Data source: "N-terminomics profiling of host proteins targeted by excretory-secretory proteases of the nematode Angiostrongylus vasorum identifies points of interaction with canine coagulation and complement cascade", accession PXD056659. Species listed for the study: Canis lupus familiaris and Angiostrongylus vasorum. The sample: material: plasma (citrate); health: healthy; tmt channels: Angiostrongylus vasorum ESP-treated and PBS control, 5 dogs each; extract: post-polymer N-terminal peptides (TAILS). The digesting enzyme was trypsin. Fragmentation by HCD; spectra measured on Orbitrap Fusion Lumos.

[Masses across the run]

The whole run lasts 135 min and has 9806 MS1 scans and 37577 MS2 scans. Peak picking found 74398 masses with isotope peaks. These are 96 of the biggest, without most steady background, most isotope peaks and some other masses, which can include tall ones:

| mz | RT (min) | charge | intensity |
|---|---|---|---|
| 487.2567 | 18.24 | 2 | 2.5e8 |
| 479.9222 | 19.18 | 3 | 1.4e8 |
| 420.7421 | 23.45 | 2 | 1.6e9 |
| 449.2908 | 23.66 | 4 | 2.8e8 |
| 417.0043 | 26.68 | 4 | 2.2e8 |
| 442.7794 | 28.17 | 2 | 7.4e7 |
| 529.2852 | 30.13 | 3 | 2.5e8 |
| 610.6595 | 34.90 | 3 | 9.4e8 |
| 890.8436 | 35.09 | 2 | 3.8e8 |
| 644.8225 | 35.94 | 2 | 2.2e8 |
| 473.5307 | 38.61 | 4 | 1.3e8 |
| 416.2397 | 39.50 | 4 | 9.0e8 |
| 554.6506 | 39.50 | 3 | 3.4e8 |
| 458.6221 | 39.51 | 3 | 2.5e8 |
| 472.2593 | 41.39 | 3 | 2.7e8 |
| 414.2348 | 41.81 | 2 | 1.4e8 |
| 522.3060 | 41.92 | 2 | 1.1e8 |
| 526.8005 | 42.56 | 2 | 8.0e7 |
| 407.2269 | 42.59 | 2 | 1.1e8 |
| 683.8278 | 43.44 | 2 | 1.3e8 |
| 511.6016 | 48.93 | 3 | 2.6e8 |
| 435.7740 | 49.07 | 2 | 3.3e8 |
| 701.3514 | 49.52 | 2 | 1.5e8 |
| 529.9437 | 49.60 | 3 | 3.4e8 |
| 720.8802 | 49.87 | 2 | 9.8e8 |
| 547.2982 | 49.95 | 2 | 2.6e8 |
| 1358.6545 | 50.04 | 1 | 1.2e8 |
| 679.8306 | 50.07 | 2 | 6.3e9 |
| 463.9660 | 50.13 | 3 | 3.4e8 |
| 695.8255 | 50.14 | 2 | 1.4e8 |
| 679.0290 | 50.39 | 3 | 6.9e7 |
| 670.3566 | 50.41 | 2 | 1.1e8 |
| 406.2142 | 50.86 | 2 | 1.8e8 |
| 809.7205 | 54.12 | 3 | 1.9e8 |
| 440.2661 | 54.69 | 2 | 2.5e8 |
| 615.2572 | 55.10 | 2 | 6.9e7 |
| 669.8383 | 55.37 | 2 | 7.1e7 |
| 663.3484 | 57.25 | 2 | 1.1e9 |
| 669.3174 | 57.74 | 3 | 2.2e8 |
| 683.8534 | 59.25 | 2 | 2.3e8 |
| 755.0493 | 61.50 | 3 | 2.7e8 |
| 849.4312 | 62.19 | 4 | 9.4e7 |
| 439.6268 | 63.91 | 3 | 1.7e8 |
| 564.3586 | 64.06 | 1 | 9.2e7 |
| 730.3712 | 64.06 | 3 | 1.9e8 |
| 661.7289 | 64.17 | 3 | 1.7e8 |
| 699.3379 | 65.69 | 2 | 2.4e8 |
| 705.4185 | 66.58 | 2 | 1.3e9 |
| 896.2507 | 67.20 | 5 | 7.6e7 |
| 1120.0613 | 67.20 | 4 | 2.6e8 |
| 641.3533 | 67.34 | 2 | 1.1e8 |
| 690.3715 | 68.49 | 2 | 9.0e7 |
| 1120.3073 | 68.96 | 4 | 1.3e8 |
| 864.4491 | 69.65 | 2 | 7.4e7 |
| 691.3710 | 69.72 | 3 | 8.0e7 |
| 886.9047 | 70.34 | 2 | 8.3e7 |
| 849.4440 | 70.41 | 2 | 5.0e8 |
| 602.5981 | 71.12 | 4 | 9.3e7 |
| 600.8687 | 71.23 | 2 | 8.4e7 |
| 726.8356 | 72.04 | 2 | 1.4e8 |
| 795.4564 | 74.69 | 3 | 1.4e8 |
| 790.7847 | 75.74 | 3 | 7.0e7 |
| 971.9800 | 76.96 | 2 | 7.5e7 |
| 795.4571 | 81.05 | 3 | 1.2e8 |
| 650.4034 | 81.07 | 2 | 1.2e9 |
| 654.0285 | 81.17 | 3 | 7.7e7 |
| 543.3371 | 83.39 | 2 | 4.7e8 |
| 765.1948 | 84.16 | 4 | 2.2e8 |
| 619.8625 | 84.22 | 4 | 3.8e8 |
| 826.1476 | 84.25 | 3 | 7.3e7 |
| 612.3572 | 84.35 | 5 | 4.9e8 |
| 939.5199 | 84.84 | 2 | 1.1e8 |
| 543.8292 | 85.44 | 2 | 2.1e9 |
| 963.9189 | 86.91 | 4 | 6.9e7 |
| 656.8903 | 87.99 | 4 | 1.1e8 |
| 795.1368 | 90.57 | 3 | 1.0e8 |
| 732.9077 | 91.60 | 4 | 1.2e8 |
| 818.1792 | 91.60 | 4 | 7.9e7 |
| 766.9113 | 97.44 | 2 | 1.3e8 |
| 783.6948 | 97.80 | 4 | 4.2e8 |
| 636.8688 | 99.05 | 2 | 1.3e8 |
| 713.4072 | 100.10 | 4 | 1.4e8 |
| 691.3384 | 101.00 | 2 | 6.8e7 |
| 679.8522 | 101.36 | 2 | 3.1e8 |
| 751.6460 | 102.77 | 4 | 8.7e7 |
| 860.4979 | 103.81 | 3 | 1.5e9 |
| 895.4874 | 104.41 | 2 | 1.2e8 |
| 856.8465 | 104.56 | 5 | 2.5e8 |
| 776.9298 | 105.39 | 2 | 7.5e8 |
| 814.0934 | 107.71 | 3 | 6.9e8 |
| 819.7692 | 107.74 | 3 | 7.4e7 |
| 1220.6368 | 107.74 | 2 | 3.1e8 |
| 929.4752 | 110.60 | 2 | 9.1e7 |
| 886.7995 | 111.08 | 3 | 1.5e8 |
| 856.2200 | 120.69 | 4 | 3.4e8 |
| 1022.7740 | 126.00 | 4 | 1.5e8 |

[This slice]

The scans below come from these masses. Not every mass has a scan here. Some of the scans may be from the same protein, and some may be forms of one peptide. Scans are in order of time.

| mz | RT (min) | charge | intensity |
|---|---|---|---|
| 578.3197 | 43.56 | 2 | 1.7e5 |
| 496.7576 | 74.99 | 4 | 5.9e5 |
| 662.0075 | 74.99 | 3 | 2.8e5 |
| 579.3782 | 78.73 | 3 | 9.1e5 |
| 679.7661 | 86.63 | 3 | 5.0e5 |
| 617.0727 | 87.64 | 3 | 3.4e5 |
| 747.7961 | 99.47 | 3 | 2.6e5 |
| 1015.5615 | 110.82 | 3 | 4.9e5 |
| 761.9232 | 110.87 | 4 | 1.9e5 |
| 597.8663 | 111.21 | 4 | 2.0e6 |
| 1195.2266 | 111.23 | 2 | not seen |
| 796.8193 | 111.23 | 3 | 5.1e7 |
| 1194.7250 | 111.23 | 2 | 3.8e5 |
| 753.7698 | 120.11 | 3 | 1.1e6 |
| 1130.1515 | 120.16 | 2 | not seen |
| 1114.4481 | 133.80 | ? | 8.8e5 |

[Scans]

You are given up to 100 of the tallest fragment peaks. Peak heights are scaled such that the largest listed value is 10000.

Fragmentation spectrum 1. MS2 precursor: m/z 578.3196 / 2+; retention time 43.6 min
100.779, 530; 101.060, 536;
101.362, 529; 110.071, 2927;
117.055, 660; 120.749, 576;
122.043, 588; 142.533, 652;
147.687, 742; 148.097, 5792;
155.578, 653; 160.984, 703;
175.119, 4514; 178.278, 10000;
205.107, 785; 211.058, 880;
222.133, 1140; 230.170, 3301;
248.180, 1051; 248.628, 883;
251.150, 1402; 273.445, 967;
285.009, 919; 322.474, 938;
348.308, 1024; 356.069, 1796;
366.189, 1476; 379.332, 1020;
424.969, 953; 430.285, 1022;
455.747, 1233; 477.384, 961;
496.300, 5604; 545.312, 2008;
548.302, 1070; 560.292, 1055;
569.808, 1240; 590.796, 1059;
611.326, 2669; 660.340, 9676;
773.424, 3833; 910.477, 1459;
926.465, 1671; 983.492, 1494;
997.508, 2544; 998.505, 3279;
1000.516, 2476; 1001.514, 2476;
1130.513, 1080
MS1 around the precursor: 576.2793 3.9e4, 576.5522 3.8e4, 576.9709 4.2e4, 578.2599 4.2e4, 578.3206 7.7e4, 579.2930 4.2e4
What each peak is: 110.071 is imm H; 175.119 is y1; 230.170 is tag ion; 366.189 is y3-NH3; 430.285 is b2; 455.747 is b6^2; 496.300 is y4; 545.312 is b3; 569.808 is parent-NH3^2; 611.326 is y5; 660.340 is b4; 773.424 is b5; 910.477 is b6
Top hit: [TMT6plex]-SLDDLHAR [near certain, 99%]

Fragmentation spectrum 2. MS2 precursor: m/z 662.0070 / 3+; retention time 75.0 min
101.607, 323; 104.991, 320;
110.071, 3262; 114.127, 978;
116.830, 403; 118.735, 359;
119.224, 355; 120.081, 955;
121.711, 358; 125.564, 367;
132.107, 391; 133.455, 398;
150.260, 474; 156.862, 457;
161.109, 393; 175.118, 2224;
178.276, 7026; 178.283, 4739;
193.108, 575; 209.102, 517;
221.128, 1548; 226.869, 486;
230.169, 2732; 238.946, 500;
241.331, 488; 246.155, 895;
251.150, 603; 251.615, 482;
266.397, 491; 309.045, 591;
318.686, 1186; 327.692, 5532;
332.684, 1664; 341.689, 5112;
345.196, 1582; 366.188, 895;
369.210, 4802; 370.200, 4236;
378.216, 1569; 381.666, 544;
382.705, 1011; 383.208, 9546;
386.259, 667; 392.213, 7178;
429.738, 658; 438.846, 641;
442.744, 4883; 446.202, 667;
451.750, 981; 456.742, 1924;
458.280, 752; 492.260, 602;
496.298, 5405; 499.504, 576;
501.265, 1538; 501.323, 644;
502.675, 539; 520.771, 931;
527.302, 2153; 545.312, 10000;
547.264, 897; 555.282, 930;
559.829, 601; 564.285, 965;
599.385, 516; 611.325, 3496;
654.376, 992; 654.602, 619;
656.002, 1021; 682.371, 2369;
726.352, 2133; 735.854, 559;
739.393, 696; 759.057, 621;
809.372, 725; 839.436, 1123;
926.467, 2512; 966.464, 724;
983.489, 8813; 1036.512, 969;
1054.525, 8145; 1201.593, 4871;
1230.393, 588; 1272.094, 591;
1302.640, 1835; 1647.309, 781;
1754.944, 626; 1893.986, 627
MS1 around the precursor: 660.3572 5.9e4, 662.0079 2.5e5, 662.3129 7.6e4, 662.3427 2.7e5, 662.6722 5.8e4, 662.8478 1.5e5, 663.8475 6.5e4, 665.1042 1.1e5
Compared with scan 1, this peptide measures about 828.37 Da heavier. The peaks in common include that scan's y1, y4 and y5.
What each peak is: 110.071 is imm H; 120.081 is imm F; 175.118 is y1; 209.102 is internal HA; 230.169 is tag ion; 246.155 is y2; 251.150 is internal LH; 332.684 is b4-H2O^2; 341.689 is b4^2; 345.196 is b1; 366.188 is y3-NH3; 392.213 is b5^2; 456.742 is b6-H2O^2; 458.280 is b2; 492.260 is b7-H2O^2; 496.298 is y4; 501.265 is b7^2; 520.771 is b8-H2O^2; 527.302 is b3-H2O; 545.312 is b3; 564.285 is b9-H2O^2; 611.325 is y5; 654.376 is a4; 656.002 is parent-H2O^3; 682.371 is b4; 726.352 is y6; 735.854 is b12-H2O^2; 839.436 is y7; 926.467 is y8; 966.464 is y9-NH3; 983.489 is y9; 1036.512 is y10-H2O; 1054.525 is y10; 1201.593 is y11; 1302.640 is y12
Top hit: [TMT6plex]-DLSHTFAGSLDDLHAR [near certain, 99%]

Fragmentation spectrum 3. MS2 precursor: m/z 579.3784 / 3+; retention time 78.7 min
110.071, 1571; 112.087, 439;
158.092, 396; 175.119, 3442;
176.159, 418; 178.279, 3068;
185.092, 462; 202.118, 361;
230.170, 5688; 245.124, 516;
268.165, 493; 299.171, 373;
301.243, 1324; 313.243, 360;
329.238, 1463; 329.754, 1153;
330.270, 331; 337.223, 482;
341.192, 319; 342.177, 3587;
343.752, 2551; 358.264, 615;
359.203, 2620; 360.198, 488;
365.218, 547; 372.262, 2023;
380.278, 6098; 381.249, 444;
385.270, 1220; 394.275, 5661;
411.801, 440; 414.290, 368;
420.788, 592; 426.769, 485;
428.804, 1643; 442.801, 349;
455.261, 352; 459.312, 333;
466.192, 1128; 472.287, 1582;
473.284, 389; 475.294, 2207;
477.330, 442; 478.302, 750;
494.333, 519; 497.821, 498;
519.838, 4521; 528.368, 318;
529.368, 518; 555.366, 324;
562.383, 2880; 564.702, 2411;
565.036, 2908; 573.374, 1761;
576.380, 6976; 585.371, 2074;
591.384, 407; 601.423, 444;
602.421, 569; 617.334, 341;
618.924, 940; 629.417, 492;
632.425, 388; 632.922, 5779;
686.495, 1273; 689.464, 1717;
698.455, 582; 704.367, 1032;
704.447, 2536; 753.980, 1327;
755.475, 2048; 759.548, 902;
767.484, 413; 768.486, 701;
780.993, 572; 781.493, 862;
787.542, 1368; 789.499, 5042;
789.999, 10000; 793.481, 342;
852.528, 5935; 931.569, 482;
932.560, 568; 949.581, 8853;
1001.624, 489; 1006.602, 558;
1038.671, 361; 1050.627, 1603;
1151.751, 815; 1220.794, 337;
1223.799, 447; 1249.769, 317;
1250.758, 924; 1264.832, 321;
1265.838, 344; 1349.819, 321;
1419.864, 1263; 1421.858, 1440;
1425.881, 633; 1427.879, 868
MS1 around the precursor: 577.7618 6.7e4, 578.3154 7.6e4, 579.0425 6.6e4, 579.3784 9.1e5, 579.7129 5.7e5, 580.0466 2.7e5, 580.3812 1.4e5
What each peak is: 112.087 is imm R-NH3; 158.092 is y1-NH3; 175.119 is y1; 185.092 is internal PS; 230.170 is tag ion; 245.124 is y2-NH3; 268.165 is internal PGI; 301.243 is a1; 329.238 is b1; 341.192 is y3-H2O; 342.177 is y3-NH3; 343.752 is b2^2; 359.203 is y3; 365.218 is internal PPGI; 381.249 is internal PGIL; 385.270 is b3-H2O^2; 394.275 is b3^2; 426.769 is y8^2; 442.801 is b4^2; 455.261 is y4-NH3; 459.312 is internal K[TMT6plex]T; 472.287 is y4; 475.294 is y9^2; 478.302 is internal PPGIL; 494.333 is internal PGILL; 519.838 is b6^2; 573.374 is parent-H2O^3; 576.380 is b7^2; 585.371 is y5; 591.384 is internal PPGILL; 632.922 is b8^2; 686.495 is b2; 689.464 is b9^2; 698.455 is y6; 704.447 is y11^2; 755.475 is y7; 759.548 is a3; 787.542 is b3; 852.528 is y8; 931.569 is y9-H2O; 932.560 is y9-NH3; 949.581 is y9; 1038.671 is b6; 1050.627 is y10; 1151.751 is b7; 1264.832 is b8; 1265.838 is b8 isotope
Top hit: [TMT6plex]-VK[TMT6plex]TPPGILLPSR [near certain, 99%]

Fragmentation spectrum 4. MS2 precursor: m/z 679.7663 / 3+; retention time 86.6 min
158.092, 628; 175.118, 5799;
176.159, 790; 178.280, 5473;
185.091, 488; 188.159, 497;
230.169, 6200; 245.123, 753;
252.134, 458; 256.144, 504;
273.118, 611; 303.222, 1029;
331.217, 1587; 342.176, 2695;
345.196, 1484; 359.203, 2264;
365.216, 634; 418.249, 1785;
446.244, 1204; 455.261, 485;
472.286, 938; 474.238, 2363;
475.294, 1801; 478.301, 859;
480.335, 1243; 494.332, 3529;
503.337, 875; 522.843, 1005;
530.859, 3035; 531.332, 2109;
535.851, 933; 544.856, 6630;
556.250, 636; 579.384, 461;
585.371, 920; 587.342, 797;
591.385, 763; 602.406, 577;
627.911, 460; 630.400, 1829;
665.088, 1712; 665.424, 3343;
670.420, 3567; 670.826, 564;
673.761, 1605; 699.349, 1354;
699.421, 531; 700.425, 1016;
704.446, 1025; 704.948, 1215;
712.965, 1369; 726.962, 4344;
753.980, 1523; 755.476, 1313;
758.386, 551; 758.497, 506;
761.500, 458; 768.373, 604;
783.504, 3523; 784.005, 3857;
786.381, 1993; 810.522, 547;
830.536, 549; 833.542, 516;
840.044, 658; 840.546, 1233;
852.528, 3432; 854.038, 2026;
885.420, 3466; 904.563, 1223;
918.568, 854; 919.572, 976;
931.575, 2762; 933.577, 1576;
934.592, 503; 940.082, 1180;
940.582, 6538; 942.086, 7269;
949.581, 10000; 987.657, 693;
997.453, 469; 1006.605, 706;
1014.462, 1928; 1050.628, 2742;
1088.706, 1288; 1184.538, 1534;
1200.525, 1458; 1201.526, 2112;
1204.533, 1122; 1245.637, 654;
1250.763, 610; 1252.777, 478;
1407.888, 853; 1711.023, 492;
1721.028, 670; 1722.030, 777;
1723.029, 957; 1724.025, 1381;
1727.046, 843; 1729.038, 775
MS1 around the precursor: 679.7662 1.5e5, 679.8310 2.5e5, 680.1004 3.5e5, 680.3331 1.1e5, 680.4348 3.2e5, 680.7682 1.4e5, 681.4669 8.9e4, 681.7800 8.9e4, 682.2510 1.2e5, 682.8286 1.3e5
Relative to scan 3, the neutral mass is about 301.16 Da heavier. Recurring here: that scan's y4, y5, y7, y8, y9, y9^2, y10 and y11^2. Shifted by that mass, divided by the ion's charge: that scan's b1 to 630.400 (b4 here), b2 to 987.657 (b5 here), b2^2 to 494.332 (b5^2 here), b3 to 1088.706 (b6 here), b3^2 to 544.856 (b6^2 here).
What each peak is: 158.092 is y1-NH3; 175.118 is y1; 185.091 is internal PS; 230.169 is tag ion; 245.123 is y2-NH3; 252.134 is internal PPG; 303.222 is a1; 331.217 is b1; 342.176 is y3-NH3; 359.203 is y3; 365.216 is internal PPGI; 418.249 is b2; 455.261 is y4-NH3; 472.286 is y4; 475.294 is y9^2; 478.301 is internal PPGIL; 494.332 is b5^2; 503.337 is a3; 531.332 is b3; 535.851 is b6-H2O^2; 544.856 is b6^2; 585.371 is y5; 591.385 is internal PPGILL; 602.406 is a4; 630.400 is b4; 670.420 is b9^2; 673.761 is parent-H2O^3; 704.446 is y11^2; 704.948 is y11^2 isotope; 726.962 is b10^2; 753.980 is y12^2; 755.476 is y7; 783.504 is b11^2; 784.005 is b11^2 isotope; 810.522 is y13^2; 840.044 is b12^2; 840.546 is b12^2 isotope; 852.528 is y8; 854.038 is y14^2; 931.575 is y9-H2O; 949.581 is y9; 987.657 is b5; 1050.628 is y10; 1088.706 is b6; 1407.888 is y11
Top hit: [TMT6plex]-TSIVK[TMT6plex]TPPGILLPSR [near certain, 99%]

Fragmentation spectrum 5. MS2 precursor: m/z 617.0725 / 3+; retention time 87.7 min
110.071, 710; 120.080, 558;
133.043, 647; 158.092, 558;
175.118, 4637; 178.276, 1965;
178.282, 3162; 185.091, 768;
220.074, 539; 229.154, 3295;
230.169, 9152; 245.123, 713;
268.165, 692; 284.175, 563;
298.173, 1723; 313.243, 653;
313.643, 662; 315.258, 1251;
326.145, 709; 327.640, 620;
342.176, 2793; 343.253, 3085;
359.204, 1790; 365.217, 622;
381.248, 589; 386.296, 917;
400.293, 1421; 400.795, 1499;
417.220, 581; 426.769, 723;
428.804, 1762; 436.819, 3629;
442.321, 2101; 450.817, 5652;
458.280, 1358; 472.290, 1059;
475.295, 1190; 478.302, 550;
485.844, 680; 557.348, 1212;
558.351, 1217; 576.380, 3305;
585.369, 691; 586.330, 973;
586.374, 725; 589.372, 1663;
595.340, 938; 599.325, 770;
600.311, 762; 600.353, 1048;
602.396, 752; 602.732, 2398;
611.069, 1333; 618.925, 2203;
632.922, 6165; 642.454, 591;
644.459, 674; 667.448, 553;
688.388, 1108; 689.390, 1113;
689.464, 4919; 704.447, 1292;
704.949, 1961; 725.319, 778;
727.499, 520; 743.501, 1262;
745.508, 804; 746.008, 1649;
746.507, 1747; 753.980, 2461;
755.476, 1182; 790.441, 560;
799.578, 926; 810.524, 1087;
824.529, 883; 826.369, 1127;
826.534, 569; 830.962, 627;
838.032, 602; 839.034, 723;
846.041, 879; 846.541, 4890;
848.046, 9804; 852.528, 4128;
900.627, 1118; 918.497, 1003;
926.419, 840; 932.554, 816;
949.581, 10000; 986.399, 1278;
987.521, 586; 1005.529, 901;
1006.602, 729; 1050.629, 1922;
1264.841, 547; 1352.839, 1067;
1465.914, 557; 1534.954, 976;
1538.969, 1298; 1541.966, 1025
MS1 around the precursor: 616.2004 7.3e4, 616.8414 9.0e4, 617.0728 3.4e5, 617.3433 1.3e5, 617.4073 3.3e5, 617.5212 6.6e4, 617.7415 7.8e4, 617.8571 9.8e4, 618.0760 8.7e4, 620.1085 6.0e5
Against scan 3, the neutral mass is about 113.08 Da heavier. Shared peaks include that scan's y5, y7, y8, y8^2, y9, y9^2, y10 and y11^2. Moved by the same mass, divided by the ion's charge: that scan's b1 to 442.321 (b2 here), b2 to 799.578 (b3 here), b2^2 to 400.293 (b3^2 here), b3 to 900.627 (b4 here), b3^2 to 450.817 (b4^2 here).
What each peak is: 158.092 is y1-NH3; 175.118 is y1; 185.091 is internal PS; 230.169 is tag ion; 245.123 is y2-NH3; 268.165 is internal PGI; 298.173 is internal LPS; 315.258 is a1; 342.176 is y3-NH3; 343.253 is b1; 359.204 is y3; 365.217 is internal PPGI; 381.248 is internal PGIL; 400.293 is b3^2; 426.769 is y8^2; 442.321 is b2; 450.817 is b4^2; 472.290 is y4; 475.295 is y9^2; 478.302 is internal PPGIL; 576.380 is b7^2; 585.369 is y5; 611.069 is parent-H2O^3; 632.922 is b8^2; 689.464 is b9^2; 704.447 is y11^2; 704.949 is y11^2 isotope; 746.008 is b10^2; 746.507 is b10^2 isotope; 753.980 is y12^2; 755.476 is y7; 799.578 is b3; 852.528 is y8; 900.627 is b4; 932.554 is y9-NH3; 949.581 is y9; 1050.629 is y10; 1264.841 is b8
Top hit: [TMT6plex]-IVK[TMT6plex]TPPGILLPSR [near certain, 99%]

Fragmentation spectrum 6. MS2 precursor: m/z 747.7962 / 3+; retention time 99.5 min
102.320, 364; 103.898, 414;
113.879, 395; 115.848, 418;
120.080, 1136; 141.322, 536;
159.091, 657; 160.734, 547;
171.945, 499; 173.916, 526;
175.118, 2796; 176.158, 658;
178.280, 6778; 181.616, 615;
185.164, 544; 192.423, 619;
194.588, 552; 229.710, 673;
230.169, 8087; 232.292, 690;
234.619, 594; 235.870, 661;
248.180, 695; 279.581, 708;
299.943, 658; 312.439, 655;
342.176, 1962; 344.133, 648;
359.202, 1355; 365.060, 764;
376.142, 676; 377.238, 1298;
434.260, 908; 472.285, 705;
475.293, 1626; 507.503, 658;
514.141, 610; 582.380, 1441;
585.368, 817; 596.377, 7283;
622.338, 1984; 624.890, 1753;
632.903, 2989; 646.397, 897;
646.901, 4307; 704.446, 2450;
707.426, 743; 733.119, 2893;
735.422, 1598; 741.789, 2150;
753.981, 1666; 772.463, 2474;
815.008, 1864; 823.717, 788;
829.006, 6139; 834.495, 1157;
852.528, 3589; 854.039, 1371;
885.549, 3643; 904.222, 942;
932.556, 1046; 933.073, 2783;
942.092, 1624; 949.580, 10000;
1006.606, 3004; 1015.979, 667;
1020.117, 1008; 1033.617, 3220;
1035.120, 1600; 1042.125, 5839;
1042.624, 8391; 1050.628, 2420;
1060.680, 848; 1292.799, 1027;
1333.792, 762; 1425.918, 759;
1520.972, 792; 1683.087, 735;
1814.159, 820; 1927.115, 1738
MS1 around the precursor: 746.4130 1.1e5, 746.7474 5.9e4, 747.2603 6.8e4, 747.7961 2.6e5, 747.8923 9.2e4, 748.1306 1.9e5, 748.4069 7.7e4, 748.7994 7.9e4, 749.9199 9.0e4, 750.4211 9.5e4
Relative to scan 4, this peptide measures about 204.09 Da heavier. Recurring here: that scan's y5, y8, y9, y9^2, y10, y11^2, y12^2 and y14^2. Moved by the same mass, divided by the ion's charge: scan 4's b2 to 622.338 (b4 here), b3 to 735.422 (b5 here), b4 to 834.495 (b6 here), b5^2 to 596.377 (b7^2 here), b6 to 1292.799 (b8 here).
What each peak is: 120.080 is imm F; 175.118 is y1; 230.169 is tag ion; 342.176 is y3-NH3; 359.202 is y3; 377.238 is b1; 434.260 is b2; 472.285 is y4; 475.293 is y9^2; 585.368 is y5; 596.377 is b7^2; 622.338 is b4; 646.901 is b8^2; 704.446 is y11^2; 707.426 is a5; 735.422 is b5; 741.789 is parent-H2O^3; 753.981 is y12^2; 772.463 is b11^2; 829.006 is b12^2; 834.495 is b6; 852.528 is y8; 854.039 is y14^2; 885.549 is b13^2; 932.556 is y9-NH3; 933.073 is y16^2; 942.092 is b14^2; 949.580 is y9; 1050.628 is y10; 1292.799 is b8
Top hit: [TMT6plex]-FGTSIVK[TMT6plex]TPPGILLPSR [near certain, 99%]

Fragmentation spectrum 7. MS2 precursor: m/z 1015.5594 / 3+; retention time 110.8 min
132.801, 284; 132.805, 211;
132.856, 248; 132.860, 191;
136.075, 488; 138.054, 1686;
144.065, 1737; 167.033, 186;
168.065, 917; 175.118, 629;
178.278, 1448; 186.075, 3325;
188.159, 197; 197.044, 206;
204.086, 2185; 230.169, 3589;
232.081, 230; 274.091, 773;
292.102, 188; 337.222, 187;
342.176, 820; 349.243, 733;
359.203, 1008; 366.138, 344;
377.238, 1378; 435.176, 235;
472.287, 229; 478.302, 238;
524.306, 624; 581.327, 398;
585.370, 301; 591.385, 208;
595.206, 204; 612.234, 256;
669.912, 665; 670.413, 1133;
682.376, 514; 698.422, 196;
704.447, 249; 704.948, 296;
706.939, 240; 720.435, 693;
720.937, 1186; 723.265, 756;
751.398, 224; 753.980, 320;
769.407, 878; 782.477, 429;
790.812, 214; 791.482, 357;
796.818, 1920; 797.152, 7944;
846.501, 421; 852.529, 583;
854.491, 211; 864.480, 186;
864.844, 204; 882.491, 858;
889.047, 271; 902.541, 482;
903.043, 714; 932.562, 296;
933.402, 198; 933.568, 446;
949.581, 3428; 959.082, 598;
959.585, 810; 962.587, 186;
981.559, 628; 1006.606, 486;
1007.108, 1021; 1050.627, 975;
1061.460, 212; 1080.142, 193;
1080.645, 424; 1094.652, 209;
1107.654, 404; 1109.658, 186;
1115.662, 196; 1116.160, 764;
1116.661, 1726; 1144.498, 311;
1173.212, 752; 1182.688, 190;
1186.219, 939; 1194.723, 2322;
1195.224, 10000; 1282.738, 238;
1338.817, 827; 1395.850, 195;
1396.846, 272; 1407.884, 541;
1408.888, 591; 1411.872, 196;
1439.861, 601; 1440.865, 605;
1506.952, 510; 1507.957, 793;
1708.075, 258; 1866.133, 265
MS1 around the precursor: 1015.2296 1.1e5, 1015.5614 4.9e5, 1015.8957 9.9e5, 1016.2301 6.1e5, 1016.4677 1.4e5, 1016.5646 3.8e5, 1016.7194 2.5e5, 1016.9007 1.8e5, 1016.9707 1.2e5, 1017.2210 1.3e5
What each peak is: 138.054 is HexNAc fragment; 144.065 is HexNAc fragment; 168.065 is HexNAc-2H2O; 175.118 is y1; 186.075 is HexNAc-H2O; 204.086 is HexNAc; 230.169 is tag ion; 274.091 is NeuAc-H2O; 292.102 is NeuAc; 342.176 is y3-NH3; 349.243 is a1; 359.203 is y3; 366.138 is HexHexNAc; 377.238 is b1; 472.287 is y4; 478.302 is internal PPGIL; 524.306 is b2; 581.327 is b3; 585.370 is y5; 591.385 is internal PPGILL; 669.912 is b8^2; 682.376 is b4; 704.447 is y11^2; 704.948 is y11^2 isotope; 720.435 is b9^2; 720.937 is b9^2 isotope; 751.398 is b5-H2O; 753.980 is y12^2; 769.407 is b5; 796.818 is Y0^3; 852.529 is y8; 854.491 is a6; 864.480 is b6-H2O; 882.491 is b6; 902.541 is b13^2; 903.043 is b13^2 isotope; 932.562 is y9-NH3; 949.581 is y9; 959.082 is b14^2; 959.585 is b14^2 isotope; 981.559 is b7; 1006.606 is y17^2; 1007.108 is b15-NH3^2; 1050.627 is y10; 1194.723 is Y0^2; 1338.817 is b8; 1407.884 is y11; 1408.888 is y11 isotope; 1411.872 is a9; 1439.861 is b9; 1440.865 is b9 isotope; 1506.952 is y12; 1507.957 is y12 isotope
Top hit: [TMT6plex]-FFGTSIVK[TMT6plex]TPPGILLPSR, carrying O-linked sugar of composition HexNAc1Hex1NeuAc1 (+656.228 Da) at an undetermined site [very likely, 90%]

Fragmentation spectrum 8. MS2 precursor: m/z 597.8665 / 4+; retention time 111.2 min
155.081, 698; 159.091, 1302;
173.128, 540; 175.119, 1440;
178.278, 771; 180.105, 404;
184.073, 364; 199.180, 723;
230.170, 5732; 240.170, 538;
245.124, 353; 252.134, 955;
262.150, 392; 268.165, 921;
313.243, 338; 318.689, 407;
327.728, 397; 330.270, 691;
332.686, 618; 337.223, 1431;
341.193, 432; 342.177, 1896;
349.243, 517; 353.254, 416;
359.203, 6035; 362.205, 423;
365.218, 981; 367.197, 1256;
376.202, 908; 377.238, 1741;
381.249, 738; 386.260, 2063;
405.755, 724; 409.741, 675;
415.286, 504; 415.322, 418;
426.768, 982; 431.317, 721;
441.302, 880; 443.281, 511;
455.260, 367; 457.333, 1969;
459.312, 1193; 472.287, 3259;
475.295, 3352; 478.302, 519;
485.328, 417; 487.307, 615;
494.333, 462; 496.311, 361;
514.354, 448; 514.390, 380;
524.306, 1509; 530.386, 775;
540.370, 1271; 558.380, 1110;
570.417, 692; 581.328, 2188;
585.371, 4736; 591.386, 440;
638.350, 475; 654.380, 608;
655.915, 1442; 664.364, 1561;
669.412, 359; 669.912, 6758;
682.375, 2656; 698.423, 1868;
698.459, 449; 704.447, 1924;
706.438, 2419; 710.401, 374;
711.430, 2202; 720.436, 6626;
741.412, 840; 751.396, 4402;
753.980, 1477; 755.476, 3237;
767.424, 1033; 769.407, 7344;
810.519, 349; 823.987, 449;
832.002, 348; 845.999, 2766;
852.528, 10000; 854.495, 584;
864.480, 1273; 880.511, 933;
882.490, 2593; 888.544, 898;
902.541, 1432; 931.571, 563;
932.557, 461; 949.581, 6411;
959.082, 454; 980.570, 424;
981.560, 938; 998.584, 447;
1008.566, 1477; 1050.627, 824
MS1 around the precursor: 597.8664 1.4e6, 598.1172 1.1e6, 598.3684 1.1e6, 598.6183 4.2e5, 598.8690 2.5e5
Compared with scan 6, this peptide measures about 147.07 Da heavier. Shared peaks include that scan's y4, y5, y8, y9, y9^2, y10, y11^2 and y12^2. Shifted by that mass, divided by the ion's charge: that scan's b2 to 581.328 (b3 here), b4 to 769.407 (b5 here), b5 to 882.490 (b6 here), b6 to 981.560 (b7 here), b7^2 to 669.912 (b8^2 here).
What each peak is: 155.081 is internal PG; 175.119 is y1; 180.105 is y3^2; 230.170 is tag ion; 245.124 is y2-NH3; 252.134 is internal PPG; 262.150 is y2; 268.165 is internal PGI; 341.193 is y3-H2O; 342.177 is y3-NH3; 349.243 is a1; 359.203 is y3; 365.218 is internal PPGI; 377.238 is b1; 381.249 is internal PGIL; 426.768 is y8^2; 431.317 is internal K[TMT6plex]T-CO; 441.302 is internal K[TMT6plex]T-H2O; 455.260 is y4-NH3; 457.333 is internal VK[TMT6plex]; 459.312 is internal K[TMT6plex]T; 472.287 is y4; 475.295 is y9^2; 478.302 is internal PPGIL; 494.333 is internal PGILL; 496.311 is a2; 524.306 is b2; 540.370 is internal VK[TMT6plex]T-H2O; 558.380 is internal VK[TMT6plex]T; 570.417 is internal IVK[TMT6plex]; 581.328 is b3; 585.371 is y5; 591.386 is internal PPGILL; 654.380 is a4; 664.364 is b4-H2O; 669.912 is b8^2; 682.375 is b4; 698.459 is y6; 704.447 is y11^2; 711.430 is b9-H2O^2; 720.436 is b9^2; 741.412 is a5; 751.396 is b5-H2O; 753.980 is y12^2; 755.476 is y7; 769.407 is b5; 810.519 is y13^2; 845.999 is b12^2; 852.528 is y8; 854.495 is a6; 864.480 is b6-H2O; 882.490 is b6; 902.541 is b13^2; 931.571 is y9-H2O; 932.557 is y9-NH3; 949.581 is y9; 959.082 is b14^2; 981.560 is b7; 1050.627 is y10
Top hit: [TMT6plex]-FFGTSIVK[TMT6plex]TPPGILLPSR [near certain, 99%]

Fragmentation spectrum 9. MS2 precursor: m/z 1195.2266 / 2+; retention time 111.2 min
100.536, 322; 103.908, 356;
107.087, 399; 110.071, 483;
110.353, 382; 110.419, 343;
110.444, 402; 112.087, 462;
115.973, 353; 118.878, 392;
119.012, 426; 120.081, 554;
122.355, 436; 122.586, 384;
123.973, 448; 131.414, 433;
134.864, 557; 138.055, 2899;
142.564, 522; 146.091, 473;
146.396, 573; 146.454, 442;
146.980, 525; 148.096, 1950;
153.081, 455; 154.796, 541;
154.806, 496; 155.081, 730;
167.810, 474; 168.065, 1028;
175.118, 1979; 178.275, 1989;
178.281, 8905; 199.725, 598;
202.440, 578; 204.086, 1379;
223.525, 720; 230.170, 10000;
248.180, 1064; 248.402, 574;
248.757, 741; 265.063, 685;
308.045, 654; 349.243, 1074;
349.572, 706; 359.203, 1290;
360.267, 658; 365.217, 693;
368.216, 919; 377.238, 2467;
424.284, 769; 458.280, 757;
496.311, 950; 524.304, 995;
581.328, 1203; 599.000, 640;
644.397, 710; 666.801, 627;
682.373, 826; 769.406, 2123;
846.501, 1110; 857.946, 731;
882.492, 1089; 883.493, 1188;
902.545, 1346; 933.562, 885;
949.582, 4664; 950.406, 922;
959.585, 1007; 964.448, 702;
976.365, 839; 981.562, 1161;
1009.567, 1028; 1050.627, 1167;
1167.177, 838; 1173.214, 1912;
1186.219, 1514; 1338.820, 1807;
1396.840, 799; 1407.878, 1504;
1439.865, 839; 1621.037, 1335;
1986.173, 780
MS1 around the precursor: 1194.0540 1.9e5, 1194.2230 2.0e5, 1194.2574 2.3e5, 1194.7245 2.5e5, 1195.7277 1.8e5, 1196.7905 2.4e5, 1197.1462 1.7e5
What each peak is: 112.087 is imm R-NH3; 120.081 is imm F; 175.118 is y1; 230.170 is tag ion; 349.243 is a1; 359.203 is y3; 365.217 is internal PPGI; 377.238 is b1; 496.311 is a2; 524.304 is b2; 581.328 is b3; 682.373 is b4; 769.406 is b5; 882.492 is b6; 883.493 is b6 isotope; 902.545 is b13^2; 949.582 is y9; 981.562 is b7; 1050.627 is y10; 1186.219 is parent-NH3^2; 1338.820 is b8; 1407.878 is y11; 1439.865 is b9
Top hit: [TMT6plex]-FFGTSIVK[TMT6plex]TPPGILLPSR at M+1 [near certain, 99%]

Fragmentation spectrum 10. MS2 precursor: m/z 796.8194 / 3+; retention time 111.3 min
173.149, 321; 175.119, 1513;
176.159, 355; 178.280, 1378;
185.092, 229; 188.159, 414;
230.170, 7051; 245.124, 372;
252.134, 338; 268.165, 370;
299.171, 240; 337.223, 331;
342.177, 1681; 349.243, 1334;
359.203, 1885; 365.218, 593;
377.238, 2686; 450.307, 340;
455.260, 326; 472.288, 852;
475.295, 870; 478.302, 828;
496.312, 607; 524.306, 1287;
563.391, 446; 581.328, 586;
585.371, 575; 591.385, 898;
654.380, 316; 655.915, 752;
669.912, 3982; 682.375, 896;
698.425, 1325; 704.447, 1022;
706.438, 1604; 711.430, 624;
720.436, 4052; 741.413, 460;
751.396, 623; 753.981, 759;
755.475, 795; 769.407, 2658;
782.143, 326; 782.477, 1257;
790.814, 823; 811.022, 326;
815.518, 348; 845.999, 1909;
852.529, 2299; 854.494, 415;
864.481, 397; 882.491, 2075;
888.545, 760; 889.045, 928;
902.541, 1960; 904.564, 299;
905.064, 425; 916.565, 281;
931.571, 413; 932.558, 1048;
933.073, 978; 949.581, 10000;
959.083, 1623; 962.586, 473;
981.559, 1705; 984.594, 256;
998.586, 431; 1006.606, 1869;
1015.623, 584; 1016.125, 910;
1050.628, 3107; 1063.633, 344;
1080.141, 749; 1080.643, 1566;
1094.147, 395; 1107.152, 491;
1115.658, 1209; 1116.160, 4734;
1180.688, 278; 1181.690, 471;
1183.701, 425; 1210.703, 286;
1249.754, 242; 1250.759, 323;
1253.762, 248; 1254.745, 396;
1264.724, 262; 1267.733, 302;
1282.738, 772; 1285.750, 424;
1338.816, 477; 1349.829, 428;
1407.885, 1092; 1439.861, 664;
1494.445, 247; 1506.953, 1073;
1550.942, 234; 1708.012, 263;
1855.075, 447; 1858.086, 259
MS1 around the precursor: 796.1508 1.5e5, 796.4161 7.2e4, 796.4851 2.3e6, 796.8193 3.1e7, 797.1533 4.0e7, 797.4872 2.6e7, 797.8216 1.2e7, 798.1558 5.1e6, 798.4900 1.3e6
The same neutral mass as scan 8, in a different charge state and at about the same time. The peaks in common include scan 8's y5, y7, y8, y9, y9^2, y10, y11^2 and y12^2.
What each peak is: 175.119 is y1; 185.092 is internal PS; 230.170 is tag ion; 245.124 is y2-NH3; 252.134 is internal PPG; 268.165 is internal PGI; 342.177 is y3-NH3; 349.243 is a1; 359.203 is y3; 365.218 is internal PPGI; 377.238 is b1; 455.260 is y4-NH3; 472.288 is y4; 475.295 is y9^2; 478.302 is internal PPGIL; 496.312 is a2; 524.306 is b2; 581.328 is b3; 585.371 is y5; 591.385 is internal PPGILL; 654.380 is a4; 669.912 is b8^2; 682.375 is b4; 704.447 is y11^2; 711.430 is b9-H2O^2; 720.436 is b9^2; 741.413 is a5; 751.396 is b5-H2O; 753.981 is y12^2; 755.475 is y7; 769.407 is b5; 790.814 is parent-H2O^3; 845.999 is b12^2; 852.529 is y8; 854.494 is a6; 864.481 is b6-H2O; 882.491 is b6; 902.541 is b13^2; 904.564 is y15^2; 905.064 is y15^2 isotope; 931.571 is y9-H2O; 932.558 is y9-NH3; 933.073 is y16^2; 949.581 is y9; 959.083 is b14^2; 981.559 is b7; 1006.606 is y17^2; 1015.623 is b15^2; 1016.125 is b15^2 isotope; 1050.628 is y10; 1338.816 is b8; 1407.885 is y11; 1439.861 is b9; 1506.953 is y12
Top hit: [TMT6plex]-FFGTSIVK[TMT6plex]TPPGILLPSR [near certain, 99%]

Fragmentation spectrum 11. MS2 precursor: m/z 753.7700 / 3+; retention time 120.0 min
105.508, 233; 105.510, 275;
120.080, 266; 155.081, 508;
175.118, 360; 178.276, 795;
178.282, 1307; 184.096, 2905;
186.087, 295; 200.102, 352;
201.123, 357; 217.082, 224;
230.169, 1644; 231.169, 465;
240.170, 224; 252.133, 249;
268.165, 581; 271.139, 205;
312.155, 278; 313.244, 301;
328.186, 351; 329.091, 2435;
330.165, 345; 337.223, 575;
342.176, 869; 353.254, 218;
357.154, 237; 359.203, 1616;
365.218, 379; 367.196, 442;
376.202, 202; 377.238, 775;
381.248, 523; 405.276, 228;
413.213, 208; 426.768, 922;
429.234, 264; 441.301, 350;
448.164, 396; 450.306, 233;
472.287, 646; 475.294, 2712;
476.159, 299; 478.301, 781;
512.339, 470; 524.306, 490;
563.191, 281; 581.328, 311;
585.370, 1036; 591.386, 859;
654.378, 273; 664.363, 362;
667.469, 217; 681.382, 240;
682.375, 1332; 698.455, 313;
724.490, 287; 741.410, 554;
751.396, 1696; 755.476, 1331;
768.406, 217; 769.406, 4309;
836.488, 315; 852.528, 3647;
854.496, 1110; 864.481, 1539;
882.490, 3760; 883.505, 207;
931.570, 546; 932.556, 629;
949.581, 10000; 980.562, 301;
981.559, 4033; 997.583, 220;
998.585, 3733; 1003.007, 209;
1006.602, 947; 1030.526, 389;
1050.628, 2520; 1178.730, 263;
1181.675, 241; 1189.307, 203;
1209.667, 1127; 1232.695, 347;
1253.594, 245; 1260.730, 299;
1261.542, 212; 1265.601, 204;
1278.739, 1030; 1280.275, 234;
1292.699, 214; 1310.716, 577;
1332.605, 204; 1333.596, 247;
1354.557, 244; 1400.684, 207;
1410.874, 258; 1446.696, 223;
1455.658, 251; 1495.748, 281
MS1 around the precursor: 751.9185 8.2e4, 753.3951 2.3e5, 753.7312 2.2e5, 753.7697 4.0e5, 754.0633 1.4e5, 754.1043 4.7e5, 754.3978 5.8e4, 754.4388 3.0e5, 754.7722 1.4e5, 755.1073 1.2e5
Compared with scan 10, this peptide measures about 129.15 Da lighter. Shared peaks include that scan's y3, y4, y5, y7, y8, y9, y9^2 and y10. Shifted by that mass: that scan's b8 to 1209.667, b9 to 1310.716, y11 to 1278.739.
What each peak is: 120.080 is imm F; 155.081 is internal PG; 175.118 is y1; 201.123 is internal SI; 230.169 is tag ion; 252.133 is internal PPG; 268.165 is internal PGI; 312.155 is internal K[Succinyl]T-H2O; 328.186 is internal VK[Succinyl]; 330.165 is internal K[Succinyl]T; 342.176 is y3-NH3; 359.203 is y3; 365.218 is internal PPGI; 377.238 is b1; 381.248 is internal PGIL; 426.768 is y8^2; 429.234 is internal VK[Succinyl]T; 472.287 is y4; 475.294 is y9^2; 478.301 is internal PPGIL; 524.306 is b2; 581.328 is b3; 585.370 is y5; 591.386 is internal PPGILL; 654.378 is a4; 664.363 is b4-H2O; 682.375 is b4; 698.455 is y6; 741.410 is a5; 751.396 is b5-H2O; 755.476 is y7; 769.406 is b5; 852.528 is y8; 854.496 is a6; 864.481 is b6-H2O; 882.490 is b6; 931.570 is y9-H2O; 932.556 is y9-NH3; 949.581 is y9; 981.559 is b7; 1050.628 is y10; 1181.675 is a8; 1209.667 is b8; 1260.730 is y11-H2O; 1278.739 is y11; 1292.699 is b9-H2O; 1310.716 is b9
Top hit: [TMT6plex]-FFGTSIVK[Succinyl]TPPGILLPSR [very likely, 90%]

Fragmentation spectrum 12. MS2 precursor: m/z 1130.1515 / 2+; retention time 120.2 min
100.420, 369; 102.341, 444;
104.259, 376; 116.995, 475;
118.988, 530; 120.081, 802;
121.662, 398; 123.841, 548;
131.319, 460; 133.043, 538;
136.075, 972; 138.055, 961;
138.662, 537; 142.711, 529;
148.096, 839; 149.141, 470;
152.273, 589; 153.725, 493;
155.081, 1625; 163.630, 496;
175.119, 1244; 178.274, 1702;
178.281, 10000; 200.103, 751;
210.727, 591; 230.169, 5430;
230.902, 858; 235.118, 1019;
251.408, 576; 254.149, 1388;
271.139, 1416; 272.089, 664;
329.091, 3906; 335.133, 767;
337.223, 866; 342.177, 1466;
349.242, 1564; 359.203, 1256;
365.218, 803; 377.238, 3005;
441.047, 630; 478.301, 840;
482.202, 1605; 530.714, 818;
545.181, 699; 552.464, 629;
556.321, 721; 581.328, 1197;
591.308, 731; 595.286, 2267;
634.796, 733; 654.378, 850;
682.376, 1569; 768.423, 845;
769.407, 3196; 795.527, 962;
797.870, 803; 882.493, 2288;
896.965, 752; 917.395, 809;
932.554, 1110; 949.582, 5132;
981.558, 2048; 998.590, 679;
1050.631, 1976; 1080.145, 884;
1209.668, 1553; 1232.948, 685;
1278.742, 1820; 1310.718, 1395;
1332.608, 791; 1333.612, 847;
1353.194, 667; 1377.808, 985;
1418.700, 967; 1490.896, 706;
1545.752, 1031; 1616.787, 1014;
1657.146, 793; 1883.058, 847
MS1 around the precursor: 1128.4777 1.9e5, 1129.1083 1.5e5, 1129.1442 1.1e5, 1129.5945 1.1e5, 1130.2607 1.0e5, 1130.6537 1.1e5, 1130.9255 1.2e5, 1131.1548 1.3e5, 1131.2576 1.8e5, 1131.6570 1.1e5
Same neutral mass as scan 11, at another charge and at about the same time. The peaks in common include scan 11's b7, b8, b9, y1, y3, y9, y10 and y11.
What each peak is: 120.081 is imm F; 175.119 is y1; 230.169 is tag ion; 342.177 is y3-NH3; 349.242 is a1; 359.203 is y3; 365.218 is internal PPGI; 377.238 is b1; 478.301 is internal PPGIL; 581.328 is b3; 654.378 is a4; 682.376 is b4; 769.407 is b5; 882.493 is b6; 932.554 is y9-NH3; 949.582 is y9; 981.558 is b7; 1050.631 is y10; 1209.668 is b8; 1278.742 is y11; 1310.718 is b9; 1377.808 is y12; 1490.896 is y13; 1883.058 is y17
Top hit: [TMT6plex]-FFGTSIVK[Succinyl]TPPGILLPSR [very likely, 90%]

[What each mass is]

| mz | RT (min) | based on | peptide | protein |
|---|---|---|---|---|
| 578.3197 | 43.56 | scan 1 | [TMT6plex]-SLDDLHAR | FGA |
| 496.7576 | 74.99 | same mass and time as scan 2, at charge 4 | [TMT6plex]-DLSHTFAGSLDDLHAR | FGA |
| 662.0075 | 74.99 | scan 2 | [TMT6plex]-DLSHTFAGSLDDLHAR | FGA |
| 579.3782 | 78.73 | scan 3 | [TMT6plex]-VK[TMT6plex]TPPGILLPSR | FGA |
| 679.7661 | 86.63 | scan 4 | [TMT6plex]-TSIVK[TMT6plex]TPPGILLPSR | FGA |
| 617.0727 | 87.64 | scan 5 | [TMT6plex]-IVK[TMT6plex]TPPGILLPSR | FGA |
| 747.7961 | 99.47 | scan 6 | [TMT6plex]-FGTSIVK[TMT6plex]TPPGILLPSR | FGA |
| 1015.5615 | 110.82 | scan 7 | [TMT6plex]-FFGTSIVK[TMT6plex]TPPGILLPSR + O-linked sugar of composition HexNAc1Hex1NeuAc1 (+656.228 Da) (site open) | FGA |
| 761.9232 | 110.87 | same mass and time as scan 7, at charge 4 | [TMT6plex]-FFGTSIVK[TMT6plex]TPPGILLPSR and O-linked sugar of composition HexNAc1Hex1NeuAc1 (+656.228 Da), position not fixed by the fragments | FGA |
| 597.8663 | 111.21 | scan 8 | [TMT6plex]-FFGTSIVK[TMT6plex]TPPGILLPSR | FGA |
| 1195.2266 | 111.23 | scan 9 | [TMT6plex]-FFGTSIVK[TMT6plex]TPPGILLPSR at M+1 | FGA |
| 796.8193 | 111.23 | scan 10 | [TMT6plex]-FFGTSIVK[TMT6plex]TPPGILLPSR | FGA |
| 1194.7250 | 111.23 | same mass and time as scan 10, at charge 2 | [TMT6plex]-FFGTSIVK[TMT6plex]TPPGILLPSR | FGA |
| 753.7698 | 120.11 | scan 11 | [TMT6plex]-FFGTSIVK[Succinyl]TPPGILLPSR | FGA |
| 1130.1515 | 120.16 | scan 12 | [TMT6plex]-FFGTSIVK[Succinyl]TPPGILLPSR | FGA |
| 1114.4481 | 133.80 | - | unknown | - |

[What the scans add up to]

- Scans 1, 2, 3, 4, 5, 6, 7, 8, 9, 10, 11 and 12: 7 peptides of Fibrinogen alpha chain (FGA, A0A8I3NBI4, Canis lupus). These scans cover residues 543-558 and 565-582 of its 907 residues.